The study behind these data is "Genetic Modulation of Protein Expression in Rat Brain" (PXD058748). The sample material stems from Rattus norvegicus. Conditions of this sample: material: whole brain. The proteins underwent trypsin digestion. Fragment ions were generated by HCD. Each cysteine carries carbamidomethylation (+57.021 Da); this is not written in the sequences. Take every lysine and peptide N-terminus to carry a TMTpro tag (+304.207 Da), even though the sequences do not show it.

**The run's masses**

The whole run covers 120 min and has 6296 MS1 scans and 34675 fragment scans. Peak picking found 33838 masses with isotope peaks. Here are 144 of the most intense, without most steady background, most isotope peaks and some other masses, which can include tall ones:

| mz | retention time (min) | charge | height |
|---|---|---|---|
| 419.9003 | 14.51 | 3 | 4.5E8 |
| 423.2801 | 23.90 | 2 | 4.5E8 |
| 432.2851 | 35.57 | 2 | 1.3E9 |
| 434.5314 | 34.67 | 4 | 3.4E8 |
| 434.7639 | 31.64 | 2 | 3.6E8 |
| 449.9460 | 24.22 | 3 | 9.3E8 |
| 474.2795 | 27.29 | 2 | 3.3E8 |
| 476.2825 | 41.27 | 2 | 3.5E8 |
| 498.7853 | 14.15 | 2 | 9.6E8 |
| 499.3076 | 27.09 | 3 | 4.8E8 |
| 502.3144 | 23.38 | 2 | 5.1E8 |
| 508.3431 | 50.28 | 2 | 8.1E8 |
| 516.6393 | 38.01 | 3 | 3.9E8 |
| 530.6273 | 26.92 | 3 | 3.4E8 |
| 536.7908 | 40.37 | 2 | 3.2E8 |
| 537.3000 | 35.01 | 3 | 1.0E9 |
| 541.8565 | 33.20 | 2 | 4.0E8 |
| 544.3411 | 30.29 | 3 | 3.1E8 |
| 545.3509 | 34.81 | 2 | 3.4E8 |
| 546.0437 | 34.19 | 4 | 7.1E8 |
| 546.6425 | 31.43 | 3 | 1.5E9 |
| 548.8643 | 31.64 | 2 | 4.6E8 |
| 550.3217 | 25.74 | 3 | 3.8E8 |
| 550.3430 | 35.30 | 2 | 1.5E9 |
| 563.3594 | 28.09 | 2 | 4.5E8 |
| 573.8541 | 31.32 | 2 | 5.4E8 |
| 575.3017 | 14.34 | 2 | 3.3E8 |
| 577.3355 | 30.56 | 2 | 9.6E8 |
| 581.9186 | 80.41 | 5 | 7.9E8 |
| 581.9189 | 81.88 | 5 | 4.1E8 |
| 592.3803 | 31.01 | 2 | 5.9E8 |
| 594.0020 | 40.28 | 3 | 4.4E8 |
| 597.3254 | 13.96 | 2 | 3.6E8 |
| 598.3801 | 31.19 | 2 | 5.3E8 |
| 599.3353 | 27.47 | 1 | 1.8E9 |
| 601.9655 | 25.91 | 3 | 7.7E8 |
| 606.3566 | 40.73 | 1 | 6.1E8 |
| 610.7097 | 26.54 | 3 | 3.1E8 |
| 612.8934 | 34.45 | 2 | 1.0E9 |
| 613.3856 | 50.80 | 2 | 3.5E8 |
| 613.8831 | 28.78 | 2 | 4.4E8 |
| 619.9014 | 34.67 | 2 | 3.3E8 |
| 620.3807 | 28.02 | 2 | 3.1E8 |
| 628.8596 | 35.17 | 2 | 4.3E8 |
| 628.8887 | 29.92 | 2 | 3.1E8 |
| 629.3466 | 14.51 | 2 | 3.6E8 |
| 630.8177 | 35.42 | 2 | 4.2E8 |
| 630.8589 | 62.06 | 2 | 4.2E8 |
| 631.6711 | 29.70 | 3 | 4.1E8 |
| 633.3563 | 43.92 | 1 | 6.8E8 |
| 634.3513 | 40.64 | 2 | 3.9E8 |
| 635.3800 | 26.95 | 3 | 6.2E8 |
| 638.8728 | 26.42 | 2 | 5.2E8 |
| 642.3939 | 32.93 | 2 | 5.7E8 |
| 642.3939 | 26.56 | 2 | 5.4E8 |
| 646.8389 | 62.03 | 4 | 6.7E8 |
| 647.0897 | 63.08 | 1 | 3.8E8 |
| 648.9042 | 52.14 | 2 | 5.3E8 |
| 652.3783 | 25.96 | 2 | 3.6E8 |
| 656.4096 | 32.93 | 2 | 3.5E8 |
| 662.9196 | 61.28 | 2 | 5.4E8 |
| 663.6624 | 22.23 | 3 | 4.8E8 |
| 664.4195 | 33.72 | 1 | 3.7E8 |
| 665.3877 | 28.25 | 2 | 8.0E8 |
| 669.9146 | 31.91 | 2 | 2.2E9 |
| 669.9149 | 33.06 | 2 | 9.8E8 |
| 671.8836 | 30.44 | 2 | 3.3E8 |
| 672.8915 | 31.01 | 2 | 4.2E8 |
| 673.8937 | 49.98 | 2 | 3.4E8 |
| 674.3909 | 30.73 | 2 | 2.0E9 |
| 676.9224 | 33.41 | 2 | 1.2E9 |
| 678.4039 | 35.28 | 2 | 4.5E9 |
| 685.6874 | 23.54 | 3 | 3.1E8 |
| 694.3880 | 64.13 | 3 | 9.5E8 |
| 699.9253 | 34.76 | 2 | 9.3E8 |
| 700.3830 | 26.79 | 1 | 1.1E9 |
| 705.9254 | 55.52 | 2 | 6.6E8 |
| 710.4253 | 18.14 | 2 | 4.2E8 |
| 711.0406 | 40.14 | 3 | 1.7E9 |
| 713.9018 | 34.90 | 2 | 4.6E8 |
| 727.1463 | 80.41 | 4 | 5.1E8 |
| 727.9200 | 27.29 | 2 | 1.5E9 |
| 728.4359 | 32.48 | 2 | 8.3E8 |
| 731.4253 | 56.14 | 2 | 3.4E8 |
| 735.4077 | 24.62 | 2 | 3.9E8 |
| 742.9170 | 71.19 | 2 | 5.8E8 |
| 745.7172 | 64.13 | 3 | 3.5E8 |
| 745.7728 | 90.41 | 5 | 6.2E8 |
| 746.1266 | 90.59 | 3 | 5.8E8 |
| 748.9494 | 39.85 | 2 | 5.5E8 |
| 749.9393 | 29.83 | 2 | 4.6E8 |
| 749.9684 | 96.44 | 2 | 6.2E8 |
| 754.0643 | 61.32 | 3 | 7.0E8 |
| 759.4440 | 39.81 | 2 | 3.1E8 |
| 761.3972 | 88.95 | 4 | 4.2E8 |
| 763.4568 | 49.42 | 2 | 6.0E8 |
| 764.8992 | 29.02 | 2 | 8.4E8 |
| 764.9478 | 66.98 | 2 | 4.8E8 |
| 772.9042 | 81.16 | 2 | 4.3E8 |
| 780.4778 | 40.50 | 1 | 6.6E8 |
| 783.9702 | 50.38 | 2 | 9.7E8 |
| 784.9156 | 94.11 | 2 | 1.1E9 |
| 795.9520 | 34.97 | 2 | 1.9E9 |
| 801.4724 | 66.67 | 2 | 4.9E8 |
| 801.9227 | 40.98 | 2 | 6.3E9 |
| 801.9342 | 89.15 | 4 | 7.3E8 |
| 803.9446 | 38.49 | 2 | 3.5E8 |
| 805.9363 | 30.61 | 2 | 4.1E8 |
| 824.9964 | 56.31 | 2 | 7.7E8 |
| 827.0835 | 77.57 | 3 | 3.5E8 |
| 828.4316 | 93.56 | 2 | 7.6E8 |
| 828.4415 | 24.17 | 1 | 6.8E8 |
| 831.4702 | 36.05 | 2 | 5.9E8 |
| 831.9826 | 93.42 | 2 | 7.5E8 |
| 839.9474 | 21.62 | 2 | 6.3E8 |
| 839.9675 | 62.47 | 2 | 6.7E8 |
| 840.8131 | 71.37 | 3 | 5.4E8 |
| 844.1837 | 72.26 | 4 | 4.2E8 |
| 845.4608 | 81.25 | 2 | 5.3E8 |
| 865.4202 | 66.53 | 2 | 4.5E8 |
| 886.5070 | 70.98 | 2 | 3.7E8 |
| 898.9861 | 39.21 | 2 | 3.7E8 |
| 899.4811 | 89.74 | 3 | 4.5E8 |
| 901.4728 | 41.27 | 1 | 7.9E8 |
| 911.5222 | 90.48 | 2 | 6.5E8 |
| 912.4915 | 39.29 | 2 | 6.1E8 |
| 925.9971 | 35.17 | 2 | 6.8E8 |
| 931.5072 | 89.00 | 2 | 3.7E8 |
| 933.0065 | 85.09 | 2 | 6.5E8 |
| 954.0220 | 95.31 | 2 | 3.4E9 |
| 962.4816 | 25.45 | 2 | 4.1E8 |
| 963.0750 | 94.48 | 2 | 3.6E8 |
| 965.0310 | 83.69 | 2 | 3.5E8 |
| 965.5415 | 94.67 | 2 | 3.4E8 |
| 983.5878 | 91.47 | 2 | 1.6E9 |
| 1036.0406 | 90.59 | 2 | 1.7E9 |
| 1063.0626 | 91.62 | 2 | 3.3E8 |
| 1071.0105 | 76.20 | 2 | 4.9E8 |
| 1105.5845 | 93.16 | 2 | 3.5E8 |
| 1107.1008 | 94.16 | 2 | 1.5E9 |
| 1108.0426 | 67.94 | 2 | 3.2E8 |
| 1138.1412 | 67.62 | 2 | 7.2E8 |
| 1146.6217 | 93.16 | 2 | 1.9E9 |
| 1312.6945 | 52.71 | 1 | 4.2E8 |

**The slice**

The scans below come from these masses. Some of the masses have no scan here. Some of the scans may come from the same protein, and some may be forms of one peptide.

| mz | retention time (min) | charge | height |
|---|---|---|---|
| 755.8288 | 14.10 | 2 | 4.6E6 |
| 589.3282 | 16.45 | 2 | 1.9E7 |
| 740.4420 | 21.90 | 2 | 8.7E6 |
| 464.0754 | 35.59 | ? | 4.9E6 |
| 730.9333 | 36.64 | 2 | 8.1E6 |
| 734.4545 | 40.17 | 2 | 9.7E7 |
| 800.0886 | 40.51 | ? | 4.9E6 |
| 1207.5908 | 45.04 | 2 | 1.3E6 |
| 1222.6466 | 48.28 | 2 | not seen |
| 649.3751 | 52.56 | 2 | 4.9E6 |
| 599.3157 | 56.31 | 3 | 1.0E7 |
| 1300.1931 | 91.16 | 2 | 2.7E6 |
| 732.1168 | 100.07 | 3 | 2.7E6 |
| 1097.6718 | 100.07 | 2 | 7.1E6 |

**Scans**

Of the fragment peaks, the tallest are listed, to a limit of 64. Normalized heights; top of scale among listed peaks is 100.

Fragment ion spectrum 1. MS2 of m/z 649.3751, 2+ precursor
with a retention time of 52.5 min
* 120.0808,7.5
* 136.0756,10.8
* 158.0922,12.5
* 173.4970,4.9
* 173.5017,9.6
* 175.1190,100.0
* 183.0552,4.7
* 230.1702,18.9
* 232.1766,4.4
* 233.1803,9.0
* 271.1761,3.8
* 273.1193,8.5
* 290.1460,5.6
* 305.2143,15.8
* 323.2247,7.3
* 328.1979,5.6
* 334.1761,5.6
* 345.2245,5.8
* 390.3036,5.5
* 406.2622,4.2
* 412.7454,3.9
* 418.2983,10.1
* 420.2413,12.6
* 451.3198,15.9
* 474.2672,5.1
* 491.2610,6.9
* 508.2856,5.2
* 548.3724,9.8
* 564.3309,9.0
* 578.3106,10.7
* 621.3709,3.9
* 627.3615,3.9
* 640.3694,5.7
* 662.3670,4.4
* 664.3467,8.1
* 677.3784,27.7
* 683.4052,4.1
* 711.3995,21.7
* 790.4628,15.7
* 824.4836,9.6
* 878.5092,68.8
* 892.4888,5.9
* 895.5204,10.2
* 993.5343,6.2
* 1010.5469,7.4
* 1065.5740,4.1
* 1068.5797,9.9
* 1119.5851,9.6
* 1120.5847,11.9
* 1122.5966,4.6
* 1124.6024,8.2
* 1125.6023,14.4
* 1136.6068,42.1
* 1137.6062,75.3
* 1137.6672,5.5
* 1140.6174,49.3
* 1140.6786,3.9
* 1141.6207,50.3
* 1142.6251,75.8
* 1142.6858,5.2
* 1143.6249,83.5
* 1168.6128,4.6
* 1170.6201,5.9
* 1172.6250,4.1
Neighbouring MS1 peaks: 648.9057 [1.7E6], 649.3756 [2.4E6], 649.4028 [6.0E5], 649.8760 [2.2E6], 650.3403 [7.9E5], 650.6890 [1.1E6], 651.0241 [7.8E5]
Best match: TGTFIAIDR
Conf.: 85%
Next best: TGTFIALDR - 15%
From: protein-tyrosine-phosphatase (Ptprj, A0A0G2JXZ9)
Labelled peaks (first sequence): 120.0808 [immonium F], 158.0922 [y1-NH3+], 175.1190 [y1+], 273.1193 [y2-NH3+], 290.1460 [y2+], 305.2143 [whole tag], 406.2622 [b1+], 474.2672 [y4+], 564.3309 [b3+], 640.3694 [p-H2O++], 683.4052 [a4+], 711.3995 [b4+], 824.4836 [b5+], 892.4888 [y8+], 895.5204 [b6+]

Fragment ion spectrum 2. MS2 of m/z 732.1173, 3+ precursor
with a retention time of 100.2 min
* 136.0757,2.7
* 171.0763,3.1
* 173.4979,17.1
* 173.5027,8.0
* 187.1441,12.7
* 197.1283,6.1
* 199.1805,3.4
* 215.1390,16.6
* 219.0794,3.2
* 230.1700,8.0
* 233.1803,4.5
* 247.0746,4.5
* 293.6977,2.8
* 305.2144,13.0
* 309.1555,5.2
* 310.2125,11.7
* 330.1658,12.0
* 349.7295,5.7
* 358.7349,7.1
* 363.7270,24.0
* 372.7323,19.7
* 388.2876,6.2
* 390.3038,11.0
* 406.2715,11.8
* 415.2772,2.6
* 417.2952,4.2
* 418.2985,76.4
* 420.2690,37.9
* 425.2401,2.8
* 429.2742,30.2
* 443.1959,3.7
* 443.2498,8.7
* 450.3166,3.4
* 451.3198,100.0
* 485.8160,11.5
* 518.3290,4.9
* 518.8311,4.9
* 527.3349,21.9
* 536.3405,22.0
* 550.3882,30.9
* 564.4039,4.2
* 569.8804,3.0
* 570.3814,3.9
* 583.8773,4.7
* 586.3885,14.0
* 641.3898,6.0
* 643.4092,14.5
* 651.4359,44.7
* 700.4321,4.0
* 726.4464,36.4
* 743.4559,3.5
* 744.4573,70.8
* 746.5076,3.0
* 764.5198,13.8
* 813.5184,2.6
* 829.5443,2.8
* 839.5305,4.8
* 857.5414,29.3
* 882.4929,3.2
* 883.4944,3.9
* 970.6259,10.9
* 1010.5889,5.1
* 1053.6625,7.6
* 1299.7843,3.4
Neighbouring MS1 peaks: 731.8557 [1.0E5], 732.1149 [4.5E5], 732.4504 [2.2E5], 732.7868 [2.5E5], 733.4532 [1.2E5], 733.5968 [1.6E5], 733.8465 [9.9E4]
Best match: IPAGTILTLDMLTVK
Conf.: 99%
Next best: nothing close
From: N-acetylneuraminate-9-phosphate synthase (Nans, A0A8I6GKW3)
Labelled peaks: 187.1441 [TI-CO internal], 197.1283 [TI-H2O internal], 215.1390 [TI internal], 219.0794 [DM-CO internal], 247.0746 [DM internal], 305.2144 [whole tag], 330.1658 [TLD internal], 390.3038 [a1+], 418.2985 [b1+], 429.2742 [TILT internal], 443.2498 [LTLD internal], 451.3198 [y1+], 550.3882 [y2+], 586.3885 [b3+], 643.4092 [b4+], 651.4359 [y3+], 726.4464 [p-NH3+++], 744.4573 [b5+], 746.5076 [y4-H2O+], 764.5198 [y4+], 829.5443 [a6+], 839.5305 [b6-H2O+], 857.5414 [b6+], 970.6259 [b7+], 1010.5889 [y6+], 1053.6625 [b8-H2O+], 1299.7843 [b10+]

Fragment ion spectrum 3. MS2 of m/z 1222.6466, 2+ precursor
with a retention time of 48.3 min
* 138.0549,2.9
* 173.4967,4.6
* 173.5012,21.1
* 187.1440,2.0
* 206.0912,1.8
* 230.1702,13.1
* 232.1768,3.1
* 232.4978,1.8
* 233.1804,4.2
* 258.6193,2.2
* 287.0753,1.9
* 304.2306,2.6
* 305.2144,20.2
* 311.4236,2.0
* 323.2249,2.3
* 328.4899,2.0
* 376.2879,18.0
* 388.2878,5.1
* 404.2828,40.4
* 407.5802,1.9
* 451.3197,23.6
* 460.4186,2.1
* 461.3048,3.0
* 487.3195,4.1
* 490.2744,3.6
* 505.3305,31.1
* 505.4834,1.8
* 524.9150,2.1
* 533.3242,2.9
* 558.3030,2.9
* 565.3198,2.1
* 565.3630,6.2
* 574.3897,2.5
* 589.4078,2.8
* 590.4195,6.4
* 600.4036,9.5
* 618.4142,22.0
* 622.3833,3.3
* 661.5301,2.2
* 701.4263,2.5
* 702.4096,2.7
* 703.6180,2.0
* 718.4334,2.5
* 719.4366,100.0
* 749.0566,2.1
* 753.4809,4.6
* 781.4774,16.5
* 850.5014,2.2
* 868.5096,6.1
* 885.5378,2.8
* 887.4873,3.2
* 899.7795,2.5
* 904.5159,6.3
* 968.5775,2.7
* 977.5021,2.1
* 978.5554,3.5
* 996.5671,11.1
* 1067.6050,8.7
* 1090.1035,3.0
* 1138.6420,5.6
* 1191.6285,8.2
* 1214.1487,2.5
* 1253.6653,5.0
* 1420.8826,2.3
Best match: VTIYSQAADGTEGQPGNK
Conf.: 99%
Next best: nothing close
From: protein-tyrosine-phosphatase (Ptprj, A0A0G2JXZ9)
Labelled peaks: 305.2144 [whole tag], 376.2879 [a1+], 404.2828 [b1+], 451.3197 [y1+], 487.3195 [b2-H2O+], 505.3305 [b2+], 565.3630 [y2+], 590.4195 [a3+], 600.4036 [b3-H2O+], 618.4142 [b3+], 622.3833 [y3+], 701.4263 [y4-H2O+], 702.4096 [y4-NH3+], 719.4366 [y4+], 753.4809 [a4+], 781.4774 [b4+], 850.5014 [b5-H2O+], 868.5096 [b5+], 887.4873 [y6-NH3+], 904.5159 [y6+], 968.5775 [a6+], 978.5554 [b6-H2O+], 996.5671 [b6+], 1067.6050 [b7+], 1138.6420 [b8+], 1191.6285 [y9+], 1253.6653 [b9+]

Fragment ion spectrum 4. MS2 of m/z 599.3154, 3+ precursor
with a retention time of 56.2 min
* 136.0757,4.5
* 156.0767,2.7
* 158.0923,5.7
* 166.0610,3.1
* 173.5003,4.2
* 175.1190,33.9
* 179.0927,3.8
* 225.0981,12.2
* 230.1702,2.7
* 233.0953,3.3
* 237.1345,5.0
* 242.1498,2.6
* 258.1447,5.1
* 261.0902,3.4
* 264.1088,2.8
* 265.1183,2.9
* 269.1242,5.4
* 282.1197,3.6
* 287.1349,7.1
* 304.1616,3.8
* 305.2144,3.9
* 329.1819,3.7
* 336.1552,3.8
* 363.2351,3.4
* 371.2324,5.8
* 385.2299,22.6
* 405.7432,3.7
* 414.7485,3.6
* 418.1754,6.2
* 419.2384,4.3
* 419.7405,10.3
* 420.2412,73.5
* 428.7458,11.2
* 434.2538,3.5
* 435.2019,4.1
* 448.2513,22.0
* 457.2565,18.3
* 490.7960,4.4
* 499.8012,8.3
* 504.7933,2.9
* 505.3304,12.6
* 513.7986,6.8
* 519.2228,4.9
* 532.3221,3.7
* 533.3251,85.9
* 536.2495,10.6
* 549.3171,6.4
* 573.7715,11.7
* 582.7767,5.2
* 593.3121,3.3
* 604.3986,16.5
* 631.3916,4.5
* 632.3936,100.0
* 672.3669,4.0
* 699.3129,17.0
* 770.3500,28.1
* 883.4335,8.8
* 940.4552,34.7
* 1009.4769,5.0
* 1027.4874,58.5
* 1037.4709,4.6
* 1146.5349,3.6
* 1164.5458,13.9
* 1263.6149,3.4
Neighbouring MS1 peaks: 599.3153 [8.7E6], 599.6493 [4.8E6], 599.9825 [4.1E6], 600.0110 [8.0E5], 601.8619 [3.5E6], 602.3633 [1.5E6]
Best match: DIVHSGLAYTMER
Conf.: 99%
Next best: nothing close
From: Glutamate dehydrogenase 1, mitochondrial (Glud1, P10860)
Labelled peaks: 136.0757 [immonium Y], 158.0923 [y1-NH3+], 175.1190 [y1+], 225.0981 [HS internal], 233.0953 [TM internal], 237.1345 [VH internal], 242.1498 [GLA internal], 258.1447 [SGL internal], 261.0902 [ME internal], 264.1088 [HSG-H2O internal], 265.1183 [YT internal], 282.1197 [HSG internal], 287.1349 [y2-NH3+], 304.1616 [y2+], 305.2144 [whole tag], 329.1819 [SGLA internal], 336.1552 [AYT internal], 385.2299 [b4++], 418.1754 [y3-NH3+], 419.7405 [b5-H2O++], 420.2412 [b1+], 428.7458 [b5++], 435.2019 [y3+], 448.2513 [b6-H2O++], 457.2565 [b6++], 504.7933 [b7-H2O++], 505.3304 [a2+], 513.7986 [b7++], 519.2228 [y4-NH3+], 533.3251 [b2+], 536.2495 [y4+], 549.3171 [b8++], 573.7715 [y10-H2O++], 582.7767 [y10++], 593.3121 [p-H2O+++], 604.3986 [a3+], 632.3936 [b3+], 672.3669 [b10-H2O++], 699.3129 [y5+], 770.3500 [y6+], 883.4335 [y7+], 940.4552 [y8+], 1009.4769 [y9-H2O+], 1027.4874 [y9+], 1146.5349 [y10-H2O+], 1164.5458 [y10+], 1263.6149 [y11+]

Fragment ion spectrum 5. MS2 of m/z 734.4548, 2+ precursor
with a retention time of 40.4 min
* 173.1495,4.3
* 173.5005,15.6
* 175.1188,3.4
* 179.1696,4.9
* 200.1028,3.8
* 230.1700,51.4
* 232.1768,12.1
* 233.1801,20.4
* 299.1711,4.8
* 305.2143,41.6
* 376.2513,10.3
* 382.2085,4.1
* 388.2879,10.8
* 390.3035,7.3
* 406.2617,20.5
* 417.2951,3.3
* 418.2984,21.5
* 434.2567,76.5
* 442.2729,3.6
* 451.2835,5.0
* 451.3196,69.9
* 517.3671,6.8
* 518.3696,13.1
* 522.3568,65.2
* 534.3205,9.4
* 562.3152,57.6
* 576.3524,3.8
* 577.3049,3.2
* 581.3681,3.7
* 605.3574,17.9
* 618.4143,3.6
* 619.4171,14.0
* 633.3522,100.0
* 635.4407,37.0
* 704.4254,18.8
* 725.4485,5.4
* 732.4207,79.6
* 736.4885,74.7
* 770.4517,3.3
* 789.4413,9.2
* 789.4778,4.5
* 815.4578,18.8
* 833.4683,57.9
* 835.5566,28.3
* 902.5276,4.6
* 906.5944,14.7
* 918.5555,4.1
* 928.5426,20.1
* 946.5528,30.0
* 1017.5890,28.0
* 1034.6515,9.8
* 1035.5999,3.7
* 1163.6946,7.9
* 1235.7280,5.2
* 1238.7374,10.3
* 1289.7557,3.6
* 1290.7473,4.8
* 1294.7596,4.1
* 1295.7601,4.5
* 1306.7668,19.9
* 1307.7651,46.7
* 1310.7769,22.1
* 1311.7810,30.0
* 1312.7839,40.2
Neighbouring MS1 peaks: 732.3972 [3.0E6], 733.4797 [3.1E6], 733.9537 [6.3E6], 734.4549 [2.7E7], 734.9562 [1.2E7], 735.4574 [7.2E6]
Best match: EQAVTLAK
Conf.: 99%
Next best: nothing close
From: Succinate--CoA ligase [ADP-forming] subunit beta, mitochondrial (Sucla2, F1LM47)
Labelled peaks: 200.1028 [QA internal], 299.1711 [QAV internal], 305.2143 [whole tag], 406.2617 [a1+], 434.2567 [b1+], 451.3196 [y1+], 522.3568 [y2+], 534.3205 [a2+], 562.3152 [b2+], 605.3574 [a3+], 618.4143 [y3-NH3+], 633.3522 [b3+], 635.4407 [y3+], 704.4254 [a4+], 725.4485 [p-H2O++], 732.4207 [b4+], 736.4885 [y4+], 815.4578 [b5-H2O+], 833.4683 [b5+], 835.5566 [y5+], 906.5944 [y6+], 918.5555 [a6+], 928.5426 [b6-H2O+], 946.5528 [b6+], 1017.5890 [b7+], 1034.6515 [y7+]

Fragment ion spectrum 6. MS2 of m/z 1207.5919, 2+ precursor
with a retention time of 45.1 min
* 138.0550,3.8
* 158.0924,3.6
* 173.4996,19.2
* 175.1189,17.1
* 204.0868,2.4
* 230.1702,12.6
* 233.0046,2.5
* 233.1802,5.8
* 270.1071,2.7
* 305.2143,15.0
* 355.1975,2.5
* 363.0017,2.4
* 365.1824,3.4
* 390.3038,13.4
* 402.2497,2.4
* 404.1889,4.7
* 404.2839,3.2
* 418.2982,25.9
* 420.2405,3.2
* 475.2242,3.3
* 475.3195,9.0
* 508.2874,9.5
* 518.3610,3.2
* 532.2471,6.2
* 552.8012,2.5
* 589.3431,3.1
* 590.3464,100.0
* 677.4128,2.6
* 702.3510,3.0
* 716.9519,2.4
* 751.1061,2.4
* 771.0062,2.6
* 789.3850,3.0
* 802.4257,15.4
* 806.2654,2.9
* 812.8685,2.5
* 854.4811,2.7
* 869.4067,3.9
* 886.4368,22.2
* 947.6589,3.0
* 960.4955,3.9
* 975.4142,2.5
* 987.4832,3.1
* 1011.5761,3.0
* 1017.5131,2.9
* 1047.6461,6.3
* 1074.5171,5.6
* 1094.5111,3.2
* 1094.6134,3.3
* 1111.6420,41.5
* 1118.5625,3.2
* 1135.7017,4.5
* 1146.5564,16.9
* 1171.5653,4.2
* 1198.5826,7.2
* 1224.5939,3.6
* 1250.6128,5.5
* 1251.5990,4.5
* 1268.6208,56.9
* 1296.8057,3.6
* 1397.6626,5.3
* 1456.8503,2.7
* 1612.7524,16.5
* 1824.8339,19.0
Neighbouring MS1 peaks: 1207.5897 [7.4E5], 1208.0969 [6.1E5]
Best match: LGDPDGTGEPPSTPSGLGAGGDR
Conf.: 99%
Next best: nothing close
From: DM1 locus, WD repeat containing (Dmwd, F1M3D2)
Labelled peaks: 158.0924 [y1-NH3+], 175.1189 [y1+], 270.1071 [GDP internal], 305.2143 [whole tag], 355.1975 [PSGL internal], 390.3038 [a1+], 404.1889 [y4+], 418.2982 [b1+], 475.2242 [y5+], 475.3195 [b2+], 532.2471 [y6+], 590.3464 [b3+], 702.3510 [y8+], 789.3850 [y9+], 802.4257 [b5+], 869.4067 [y10-NH3+], 886.4368 [y10+], 960.4955 [b7+], 987.4832 [y11+], 1017.5131 [b8+], 1074.5171 [y12+], 1118.5625 [a9+], 1146.5564 [b9+], 1171.5653 [y13+], 1198.5826 [p-H2O++], 1250.6128 [y14-H2O+], 1251.5990 [y14-NH3+], 1268.6208 [y14+], 1397.6626 [y15+], 1612.7524 [y18+], 1824.8339 [y20+]

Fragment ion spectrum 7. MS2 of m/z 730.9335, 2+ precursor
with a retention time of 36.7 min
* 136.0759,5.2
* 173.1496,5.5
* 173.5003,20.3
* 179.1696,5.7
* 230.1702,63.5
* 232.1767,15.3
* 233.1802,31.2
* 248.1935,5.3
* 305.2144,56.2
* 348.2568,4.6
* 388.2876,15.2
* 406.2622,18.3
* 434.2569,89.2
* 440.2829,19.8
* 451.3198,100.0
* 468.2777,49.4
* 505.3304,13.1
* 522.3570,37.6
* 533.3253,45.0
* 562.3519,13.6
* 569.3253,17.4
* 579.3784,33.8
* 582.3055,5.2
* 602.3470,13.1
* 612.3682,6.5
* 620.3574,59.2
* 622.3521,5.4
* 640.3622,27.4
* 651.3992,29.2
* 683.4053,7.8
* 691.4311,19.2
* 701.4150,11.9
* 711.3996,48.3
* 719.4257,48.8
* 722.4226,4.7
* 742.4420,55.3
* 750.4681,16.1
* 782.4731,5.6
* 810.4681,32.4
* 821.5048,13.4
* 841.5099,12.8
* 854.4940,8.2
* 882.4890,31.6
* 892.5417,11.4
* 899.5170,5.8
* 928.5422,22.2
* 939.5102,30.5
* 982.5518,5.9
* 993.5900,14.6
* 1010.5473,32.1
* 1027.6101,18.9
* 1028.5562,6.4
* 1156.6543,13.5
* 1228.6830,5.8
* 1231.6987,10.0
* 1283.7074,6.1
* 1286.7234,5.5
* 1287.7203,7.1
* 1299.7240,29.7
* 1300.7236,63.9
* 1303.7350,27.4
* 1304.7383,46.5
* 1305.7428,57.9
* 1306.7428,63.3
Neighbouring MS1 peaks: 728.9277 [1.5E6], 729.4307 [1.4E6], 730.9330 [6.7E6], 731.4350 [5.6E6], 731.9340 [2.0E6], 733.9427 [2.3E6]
Best match: EVSVYQK
Conf.: 99%
Next best: nothing close
From: Ankyrin 3 (Ank3, A0ABK0M8U1)
Labelled peaks: 136.0759 [immonium Y], 305.2144 [whole tag], 406.2622 [a1+], 434.2569 [b1+], 451.3198 [y1+], 505.3304 [a2+], 533.3253 [b2+], 562.3519 [y2-NH3+], 579.3784 [y2+], 602.3470 [b3-H2O+], 620.3574 [b3+], 691.4311 [a4+], 701.4150 [b4-H2O+], 719.4257 [b4+], 722.4226 [p-NH3++], 742.4420 [y3+], 841.5099 [y4+], 854.4940 [a5+], 882.4890 [b5+], 928.5422 [y5+], 982.5518 [a6+], 1010.5473 [b6+], 1027.6101 [y6+]

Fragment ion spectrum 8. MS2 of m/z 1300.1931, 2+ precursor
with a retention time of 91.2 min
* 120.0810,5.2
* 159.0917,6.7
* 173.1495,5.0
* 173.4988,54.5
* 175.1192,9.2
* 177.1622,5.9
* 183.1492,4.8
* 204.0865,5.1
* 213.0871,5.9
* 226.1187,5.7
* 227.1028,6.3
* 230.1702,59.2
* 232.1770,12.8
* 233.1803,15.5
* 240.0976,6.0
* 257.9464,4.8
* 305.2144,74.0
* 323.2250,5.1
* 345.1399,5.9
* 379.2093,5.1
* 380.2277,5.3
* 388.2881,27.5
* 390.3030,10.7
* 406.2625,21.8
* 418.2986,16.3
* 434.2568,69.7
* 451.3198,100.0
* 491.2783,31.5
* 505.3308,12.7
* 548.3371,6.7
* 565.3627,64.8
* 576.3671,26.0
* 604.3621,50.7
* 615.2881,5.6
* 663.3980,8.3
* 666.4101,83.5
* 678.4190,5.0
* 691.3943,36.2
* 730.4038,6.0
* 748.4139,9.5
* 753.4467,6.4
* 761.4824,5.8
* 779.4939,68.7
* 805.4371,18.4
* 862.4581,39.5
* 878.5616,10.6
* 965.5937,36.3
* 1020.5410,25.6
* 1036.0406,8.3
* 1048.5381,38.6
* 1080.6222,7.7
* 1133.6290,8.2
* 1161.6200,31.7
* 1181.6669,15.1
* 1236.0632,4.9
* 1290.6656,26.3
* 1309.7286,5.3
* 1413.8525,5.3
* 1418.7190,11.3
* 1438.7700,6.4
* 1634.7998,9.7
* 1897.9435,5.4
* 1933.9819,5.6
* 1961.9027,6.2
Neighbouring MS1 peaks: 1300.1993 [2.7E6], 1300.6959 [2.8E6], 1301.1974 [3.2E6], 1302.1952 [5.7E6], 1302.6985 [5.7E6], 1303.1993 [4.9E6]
Best match: EGLSGGGWLEQTDSVLTNK
Conf.: 99%
Next best: nothing close
From: WD repeat and FYVE domain-containing protein 3 (Wdfy3, A0A8I6A7K7)
Labelled peaks: 159.0917 [immonium W], 305.2144 [whole tag], 345.1399 [QTD internal], 406.2625 [a1+], 434.2568 [b1+], 451.3198 [y1+], 491.2783 [b2+], 548.3371 [y2-NH3+], 565.3627 [y2+], 576.3671 [a3+], 604.3621 [b3+], 663.3980 [a4+], 666.4101 [y3+], 691.3943 [b4+], 730.4038 [b5-H2O+], 748.4139 [b5+], 761.4824 [y4-H2O+], 779.4939 [y4+], 805.4371 [b6+], 862.4581 [b7+], 878.5616 [y5+], 965.5937 [y6+], 1020.5410 [a8+], 1048.5381 [b8+], 1080.6222 [y7+], 1133.6290 [a9+], 1161.6200 [b9+], 1181.6669 [y8+], 1290.6656 [b10+], 1309.7286 [y9+], 1418.7190 [b11+], 1438.7700 [y10+], 1634.7998 [b13+], 1933.9819 [b16+]

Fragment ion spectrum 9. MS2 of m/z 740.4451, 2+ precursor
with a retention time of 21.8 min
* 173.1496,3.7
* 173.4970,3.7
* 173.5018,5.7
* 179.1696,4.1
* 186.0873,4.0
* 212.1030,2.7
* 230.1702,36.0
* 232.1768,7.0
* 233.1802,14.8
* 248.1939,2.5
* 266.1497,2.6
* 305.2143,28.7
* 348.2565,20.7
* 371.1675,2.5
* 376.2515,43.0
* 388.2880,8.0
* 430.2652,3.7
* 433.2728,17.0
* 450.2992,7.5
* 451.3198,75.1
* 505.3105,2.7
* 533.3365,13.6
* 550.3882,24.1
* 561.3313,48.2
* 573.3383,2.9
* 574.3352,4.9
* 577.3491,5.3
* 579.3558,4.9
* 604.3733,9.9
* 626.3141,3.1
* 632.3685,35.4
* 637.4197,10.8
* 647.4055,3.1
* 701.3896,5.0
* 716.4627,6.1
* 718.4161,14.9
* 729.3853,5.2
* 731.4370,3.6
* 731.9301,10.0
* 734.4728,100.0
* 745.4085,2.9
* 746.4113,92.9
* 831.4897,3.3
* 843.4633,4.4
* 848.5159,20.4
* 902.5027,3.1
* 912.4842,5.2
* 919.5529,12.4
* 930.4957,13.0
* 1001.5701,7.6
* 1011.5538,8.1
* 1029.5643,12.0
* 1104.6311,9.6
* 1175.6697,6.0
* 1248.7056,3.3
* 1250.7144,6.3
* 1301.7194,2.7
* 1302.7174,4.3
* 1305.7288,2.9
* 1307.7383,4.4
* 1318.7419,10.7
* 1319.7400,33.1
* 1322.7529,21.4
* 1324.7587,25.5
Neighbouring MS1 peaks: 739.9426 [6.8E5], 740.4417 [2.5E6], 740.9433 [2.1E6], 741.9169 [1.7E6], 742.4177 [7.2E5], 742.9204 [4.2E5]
Best match: AGQANPSVK
Conf.: 99%
Next best: nothing close
From: Inactive dipeptidyl peptidase 10 (Dpp10, Q6Q629)
Labelled peaks: 186.0873 [GQ internal], 212.1030 [NP internal], 305.2143 [whole tag], 348.2565 [a1+], 371.1675 [GQAN internal], 376.2515 [b1+], 433.2728 [b2+], 451.3198 [y1+], 533.3365 [a3+], 550.3882 [y2+], 561.3313 [b3+], 604.3733 [a4+], 632.3685 [b4+], 637.4197 [y3+], 716.4627 [y4-H2O+], 718.4161 [a5+], 729.3853 [b5-NH3+], 731.4370 [p-H2O++], 731.9301 [p-NH3++], 734.4728 [y4+], 746.4113 [b5+], 831.4897 [y5-NH3+], 843.4633 [b6+], 848.5159 [y5+], 902.5027 [a7+], 912.4842 [b7-H2O+], 919.5529 [y6+], 930.4957 [b7+], 1001.5701 [a8+], 1011.5538 [b8-H2O+], 1029.5643 [b8+], 1104.6311 [y8+]

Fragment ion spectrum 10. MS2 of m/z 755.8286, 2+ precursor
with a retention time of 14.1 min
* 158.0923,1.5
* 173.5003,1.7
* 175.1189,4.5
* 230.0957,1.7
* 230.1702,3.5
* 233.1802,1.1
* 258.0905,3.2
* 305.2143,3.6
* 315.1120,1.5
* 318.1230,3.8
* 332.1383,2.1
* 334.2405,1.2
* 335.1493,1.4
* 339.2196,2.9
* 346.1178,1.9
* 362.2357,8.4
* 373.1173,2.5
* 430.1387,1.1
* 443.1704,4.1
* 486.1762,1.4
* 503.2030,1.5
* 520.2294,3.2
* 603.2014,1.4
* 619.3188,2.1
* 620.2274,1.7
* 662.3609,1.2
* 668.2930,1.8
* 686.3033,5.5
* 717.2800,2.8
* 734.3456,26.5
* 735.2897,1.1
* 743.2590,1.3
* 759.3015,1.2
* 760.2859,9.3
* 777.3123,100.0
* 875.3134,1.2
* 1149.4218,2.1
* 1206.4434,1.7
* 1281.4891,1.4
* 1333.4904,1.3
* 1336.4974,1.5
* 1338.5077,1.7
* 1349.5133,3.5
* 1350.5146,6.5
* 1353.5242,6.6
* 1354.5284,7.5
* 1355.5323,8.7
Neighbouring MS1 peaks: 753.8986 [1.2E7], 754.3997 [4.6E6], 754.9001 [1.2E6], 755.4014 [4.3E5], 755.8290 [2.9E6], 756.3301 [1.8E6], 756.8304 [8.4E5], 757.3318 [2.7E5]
Best match: GPCDPCGQCR
Conf.: 99%
Next best: nothing close
From: Agrin (Agrn, P25304)
Labelled peaks: 158.0923 [y1-NH3+], 175.1189 [y1+], 230.0957 [PC-CO internal], 258.0905 [PC internal], 305.2143 [whole tag], 315.1120 [PCG internal], 318.1230 [y2-NH3+], 334.2405 [a1+], 335.1493 [y2+], 346.1178 [CGQ internal], 362.2357 [b1+], 373.1173 [PCD internal], 430.1387 [DPCG internal], 443.1704 [PCGQ internal], 503.2030 [y4-NH3+], 520.2294 [y4+], 603.2014 [PCGQC internal], 619.3188 [b3+], 734.3456 [b4+], 760.2859 [y6-NH3+], 777.3123 [y6+], 875.3134 [y7-NH3+], 1149.4218 [y9+]

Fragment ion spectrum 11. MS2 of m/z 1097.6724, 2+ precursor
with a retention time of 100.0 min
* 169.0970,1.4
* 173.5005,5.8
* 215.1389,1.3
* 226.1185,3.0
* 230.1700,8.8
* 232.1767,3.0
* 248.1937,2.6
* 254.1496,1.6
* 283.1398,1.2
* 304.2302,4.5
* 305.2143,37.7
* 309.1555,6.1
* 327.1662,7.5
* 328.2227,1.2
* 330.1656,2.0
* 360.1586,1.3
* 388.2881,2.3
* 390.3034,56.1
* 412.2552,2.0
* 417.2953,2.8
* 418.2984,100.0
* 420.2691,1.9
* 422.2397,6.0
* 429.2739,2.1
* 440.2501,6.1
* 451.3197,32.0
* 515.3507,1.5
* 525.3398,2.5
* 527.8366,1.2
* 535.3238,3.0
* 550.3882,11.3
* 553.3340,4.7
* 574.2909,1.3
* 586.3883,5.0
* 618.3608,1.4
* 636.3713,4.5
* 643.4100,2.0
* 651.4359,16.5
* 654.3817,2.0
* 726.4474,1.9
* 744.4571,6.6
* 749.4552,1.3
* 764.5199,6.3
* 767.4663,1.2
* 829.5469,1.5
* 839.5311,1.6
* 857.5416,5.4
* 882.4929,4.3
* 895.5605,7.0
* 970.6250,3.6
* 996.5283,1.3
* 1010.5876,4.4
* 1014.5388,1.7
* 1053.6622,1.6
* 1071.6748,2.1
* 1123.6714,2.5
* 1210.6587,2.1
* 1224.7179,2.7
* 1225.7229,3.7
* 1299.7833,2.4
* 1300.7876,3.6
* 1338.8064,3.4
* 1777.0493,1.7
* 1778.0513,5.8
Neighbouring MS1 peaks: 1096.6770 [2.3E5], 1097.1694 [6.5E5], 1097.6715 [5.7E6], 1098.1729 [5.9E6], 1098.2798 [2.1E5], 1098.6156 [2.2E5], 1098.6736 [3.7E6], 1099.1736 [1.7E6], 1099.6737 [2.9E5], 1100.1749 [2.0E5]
Same neutral mass as scan 2, in a different charge state and at about the same time. The peaks in common include that scan's b6+, b7+, b10+, y1+, y2+, y3+, y4+ and y6+.
Best match: IPAGTILTLDMLTVK
Conf.: 99%
Next best: nothing close
From: N-acetylneuraminate-9-phosphate synthase (Nans, A0A8I6GKW3)
Labelled peaks: 169.0970 [PA internal], 215.1389 [TI internal], 226.1185 [PAG internal], 305.2143 [whole tag], 327.1662 [PAGT internal], 328.2227 [TIL internal], 330.1656 [TLD internal], 360.1586 [LDM internal], 390.3034 [a1+], 418.2984 [b1+], 429.2739 [TILT internal], 440.2501 [PAGTI internal], 451.3197 [y1+], 515.3507 [b2+], 550.3882 [y2+], 553.3340 [y7-H2O++], 586.3883 [b3+], 643.4100 [b4+], 651.4359 [y3+], 726.4474 [b5-H2O+], 744.4571 [b5+], 764.5199 [y4+], 767.4663 [y11-H2O++], 829.5469 [a6+], 839.5311 [b6-H2O+], 857.5416 [b6+], 895.5605 [y5+], 970.6250 [b7+], 1010.5876 [y6+], 1053.6622 [b8-H2O+], 1071.6748 [b8+], 1123.6714 [y7+], 1224.7179 [y8+], 1225.7229 [y8+ isotope], 1299.7833 [b10+], 1300.7876 [b10+ isotope], 1777.0493 [y14+]

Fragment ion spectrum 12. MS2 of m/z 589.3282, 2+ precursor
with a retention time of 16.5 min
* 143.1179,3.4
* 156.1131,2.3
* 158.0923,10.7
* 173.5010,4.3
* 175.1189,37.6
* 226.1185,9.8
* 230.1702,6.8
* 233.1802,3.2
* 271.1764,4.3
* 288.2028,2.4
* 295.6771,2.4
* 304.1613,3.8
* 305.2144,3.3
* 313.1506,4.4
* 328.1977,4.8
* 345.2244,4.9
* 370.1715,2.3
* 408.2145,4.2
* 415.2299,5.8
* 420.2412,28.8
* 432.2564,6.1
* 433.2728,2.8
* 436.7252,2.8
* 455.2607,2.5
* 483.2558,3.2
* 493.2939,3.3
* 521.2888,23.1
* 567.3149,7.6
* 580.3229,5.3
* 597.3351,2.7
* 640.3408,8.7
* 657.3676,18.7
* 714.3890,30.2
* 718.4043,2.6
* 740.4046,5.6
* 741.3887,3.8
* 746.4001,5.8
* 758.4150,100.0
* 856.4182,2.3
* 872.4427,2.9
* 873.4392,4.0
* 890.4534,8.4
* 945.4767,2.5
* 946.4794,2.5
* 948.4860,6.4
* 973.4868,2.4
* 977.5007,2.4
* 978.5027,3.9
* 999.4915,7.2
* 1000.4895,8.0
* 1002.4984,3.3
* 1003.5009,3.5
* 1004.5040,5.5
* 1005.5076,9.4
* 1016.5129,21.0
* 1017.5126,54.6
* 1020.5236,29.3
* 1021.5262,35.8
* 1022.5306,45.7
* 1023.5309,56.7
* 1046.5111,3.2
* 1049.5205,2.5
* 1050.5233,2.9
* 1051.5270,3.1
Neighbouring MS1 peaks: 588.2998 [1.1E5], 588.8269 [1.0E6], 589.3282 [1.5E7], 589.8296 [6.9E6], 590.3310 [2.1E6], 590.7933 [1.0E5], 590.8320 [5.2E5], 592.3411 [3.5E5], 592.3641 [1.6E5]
Best match: DTPQSGLR
Conf.: 99%
Next best: nothing close
From: Thioredoxin-related transmembrane protein 1 (Tmx1, A0A8I6A1Z5)
Labelled peaks: 158.0923 [y1-NH3+], 175.1189 [y1+], 226.1185 [PQ internal], 271.1764 [y2-NH3+], 288.2028 [y2+], 305.2144 [whole tag], 313.1506 [PQS internal], 328.1977 [y3-NH3+], 345.2244 [y3+], 370.1715 [PQSG internal], 415.2299 [y4-NH3+], 420.2412 [b1+], 432.2564 [y4+], 483.2558 [PQSGL internal], 493.2939 [a2+], 521.2888 [b2+], 580.3229 [p-H2O++], 640.3408 [y6-NH3+], 657.3676 [y6+], 718.4043 [a4+], 740.4046 [y7-H2O+], 741.3887 [y7-NH3+], 746.4001 [b4+], 758.4150 [y7+], 872.4427 [b6-H2O+], 890.4534 [b6+]

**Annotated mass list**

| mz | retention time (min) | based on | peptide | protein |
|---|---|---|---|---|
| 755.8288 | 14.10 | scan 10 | GPCDPCGQCR | Agrn |
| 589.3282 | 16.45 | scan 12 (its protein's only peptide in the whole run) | DTPQSGLR | Tmx1 (rests on one peptide) |
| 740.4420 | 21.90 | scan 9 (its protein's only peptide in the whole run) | AGQANPSVK | Dpp10 (rests on one peptide) |
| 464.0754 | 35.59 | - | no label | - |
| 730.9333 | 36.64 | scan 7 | EVSVYQK | Ank3 |
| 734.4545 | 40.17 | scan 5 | EQAVTLAK | Sucla2 |
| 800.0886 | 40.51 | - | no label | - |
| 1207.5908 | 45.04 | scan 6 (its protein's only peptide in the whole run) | LGDPDGTGEPPSTPSGLGAGGDR | Dmwd (rests on one peptide) |
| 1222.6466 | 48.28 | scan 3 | VTIYSQAADGTEGQPGNK | Ptprj |
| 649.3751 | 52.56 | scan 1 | TGTFIAIDR | Ptprj |
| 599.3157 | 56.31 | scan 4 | DIVHSGLAYTMER | Glud1 |
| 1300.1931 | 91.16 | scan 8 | EGLSGGGWLEQTDSVLTNK | Wdfy3 |
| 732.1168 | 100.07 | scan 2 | IPAGTILTLDMLTVK | Nans |
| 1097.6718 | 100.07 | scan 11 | IPAGTILTLDMLTVK | Nans |

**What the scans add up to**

- Scans 1 and 3: 2 peptides of protein-tyrosine-phosphatase (Ptprj, A0A0G2JXZ9). These scans cover residues 360-377 and 1262-1270 of its 1353 residues.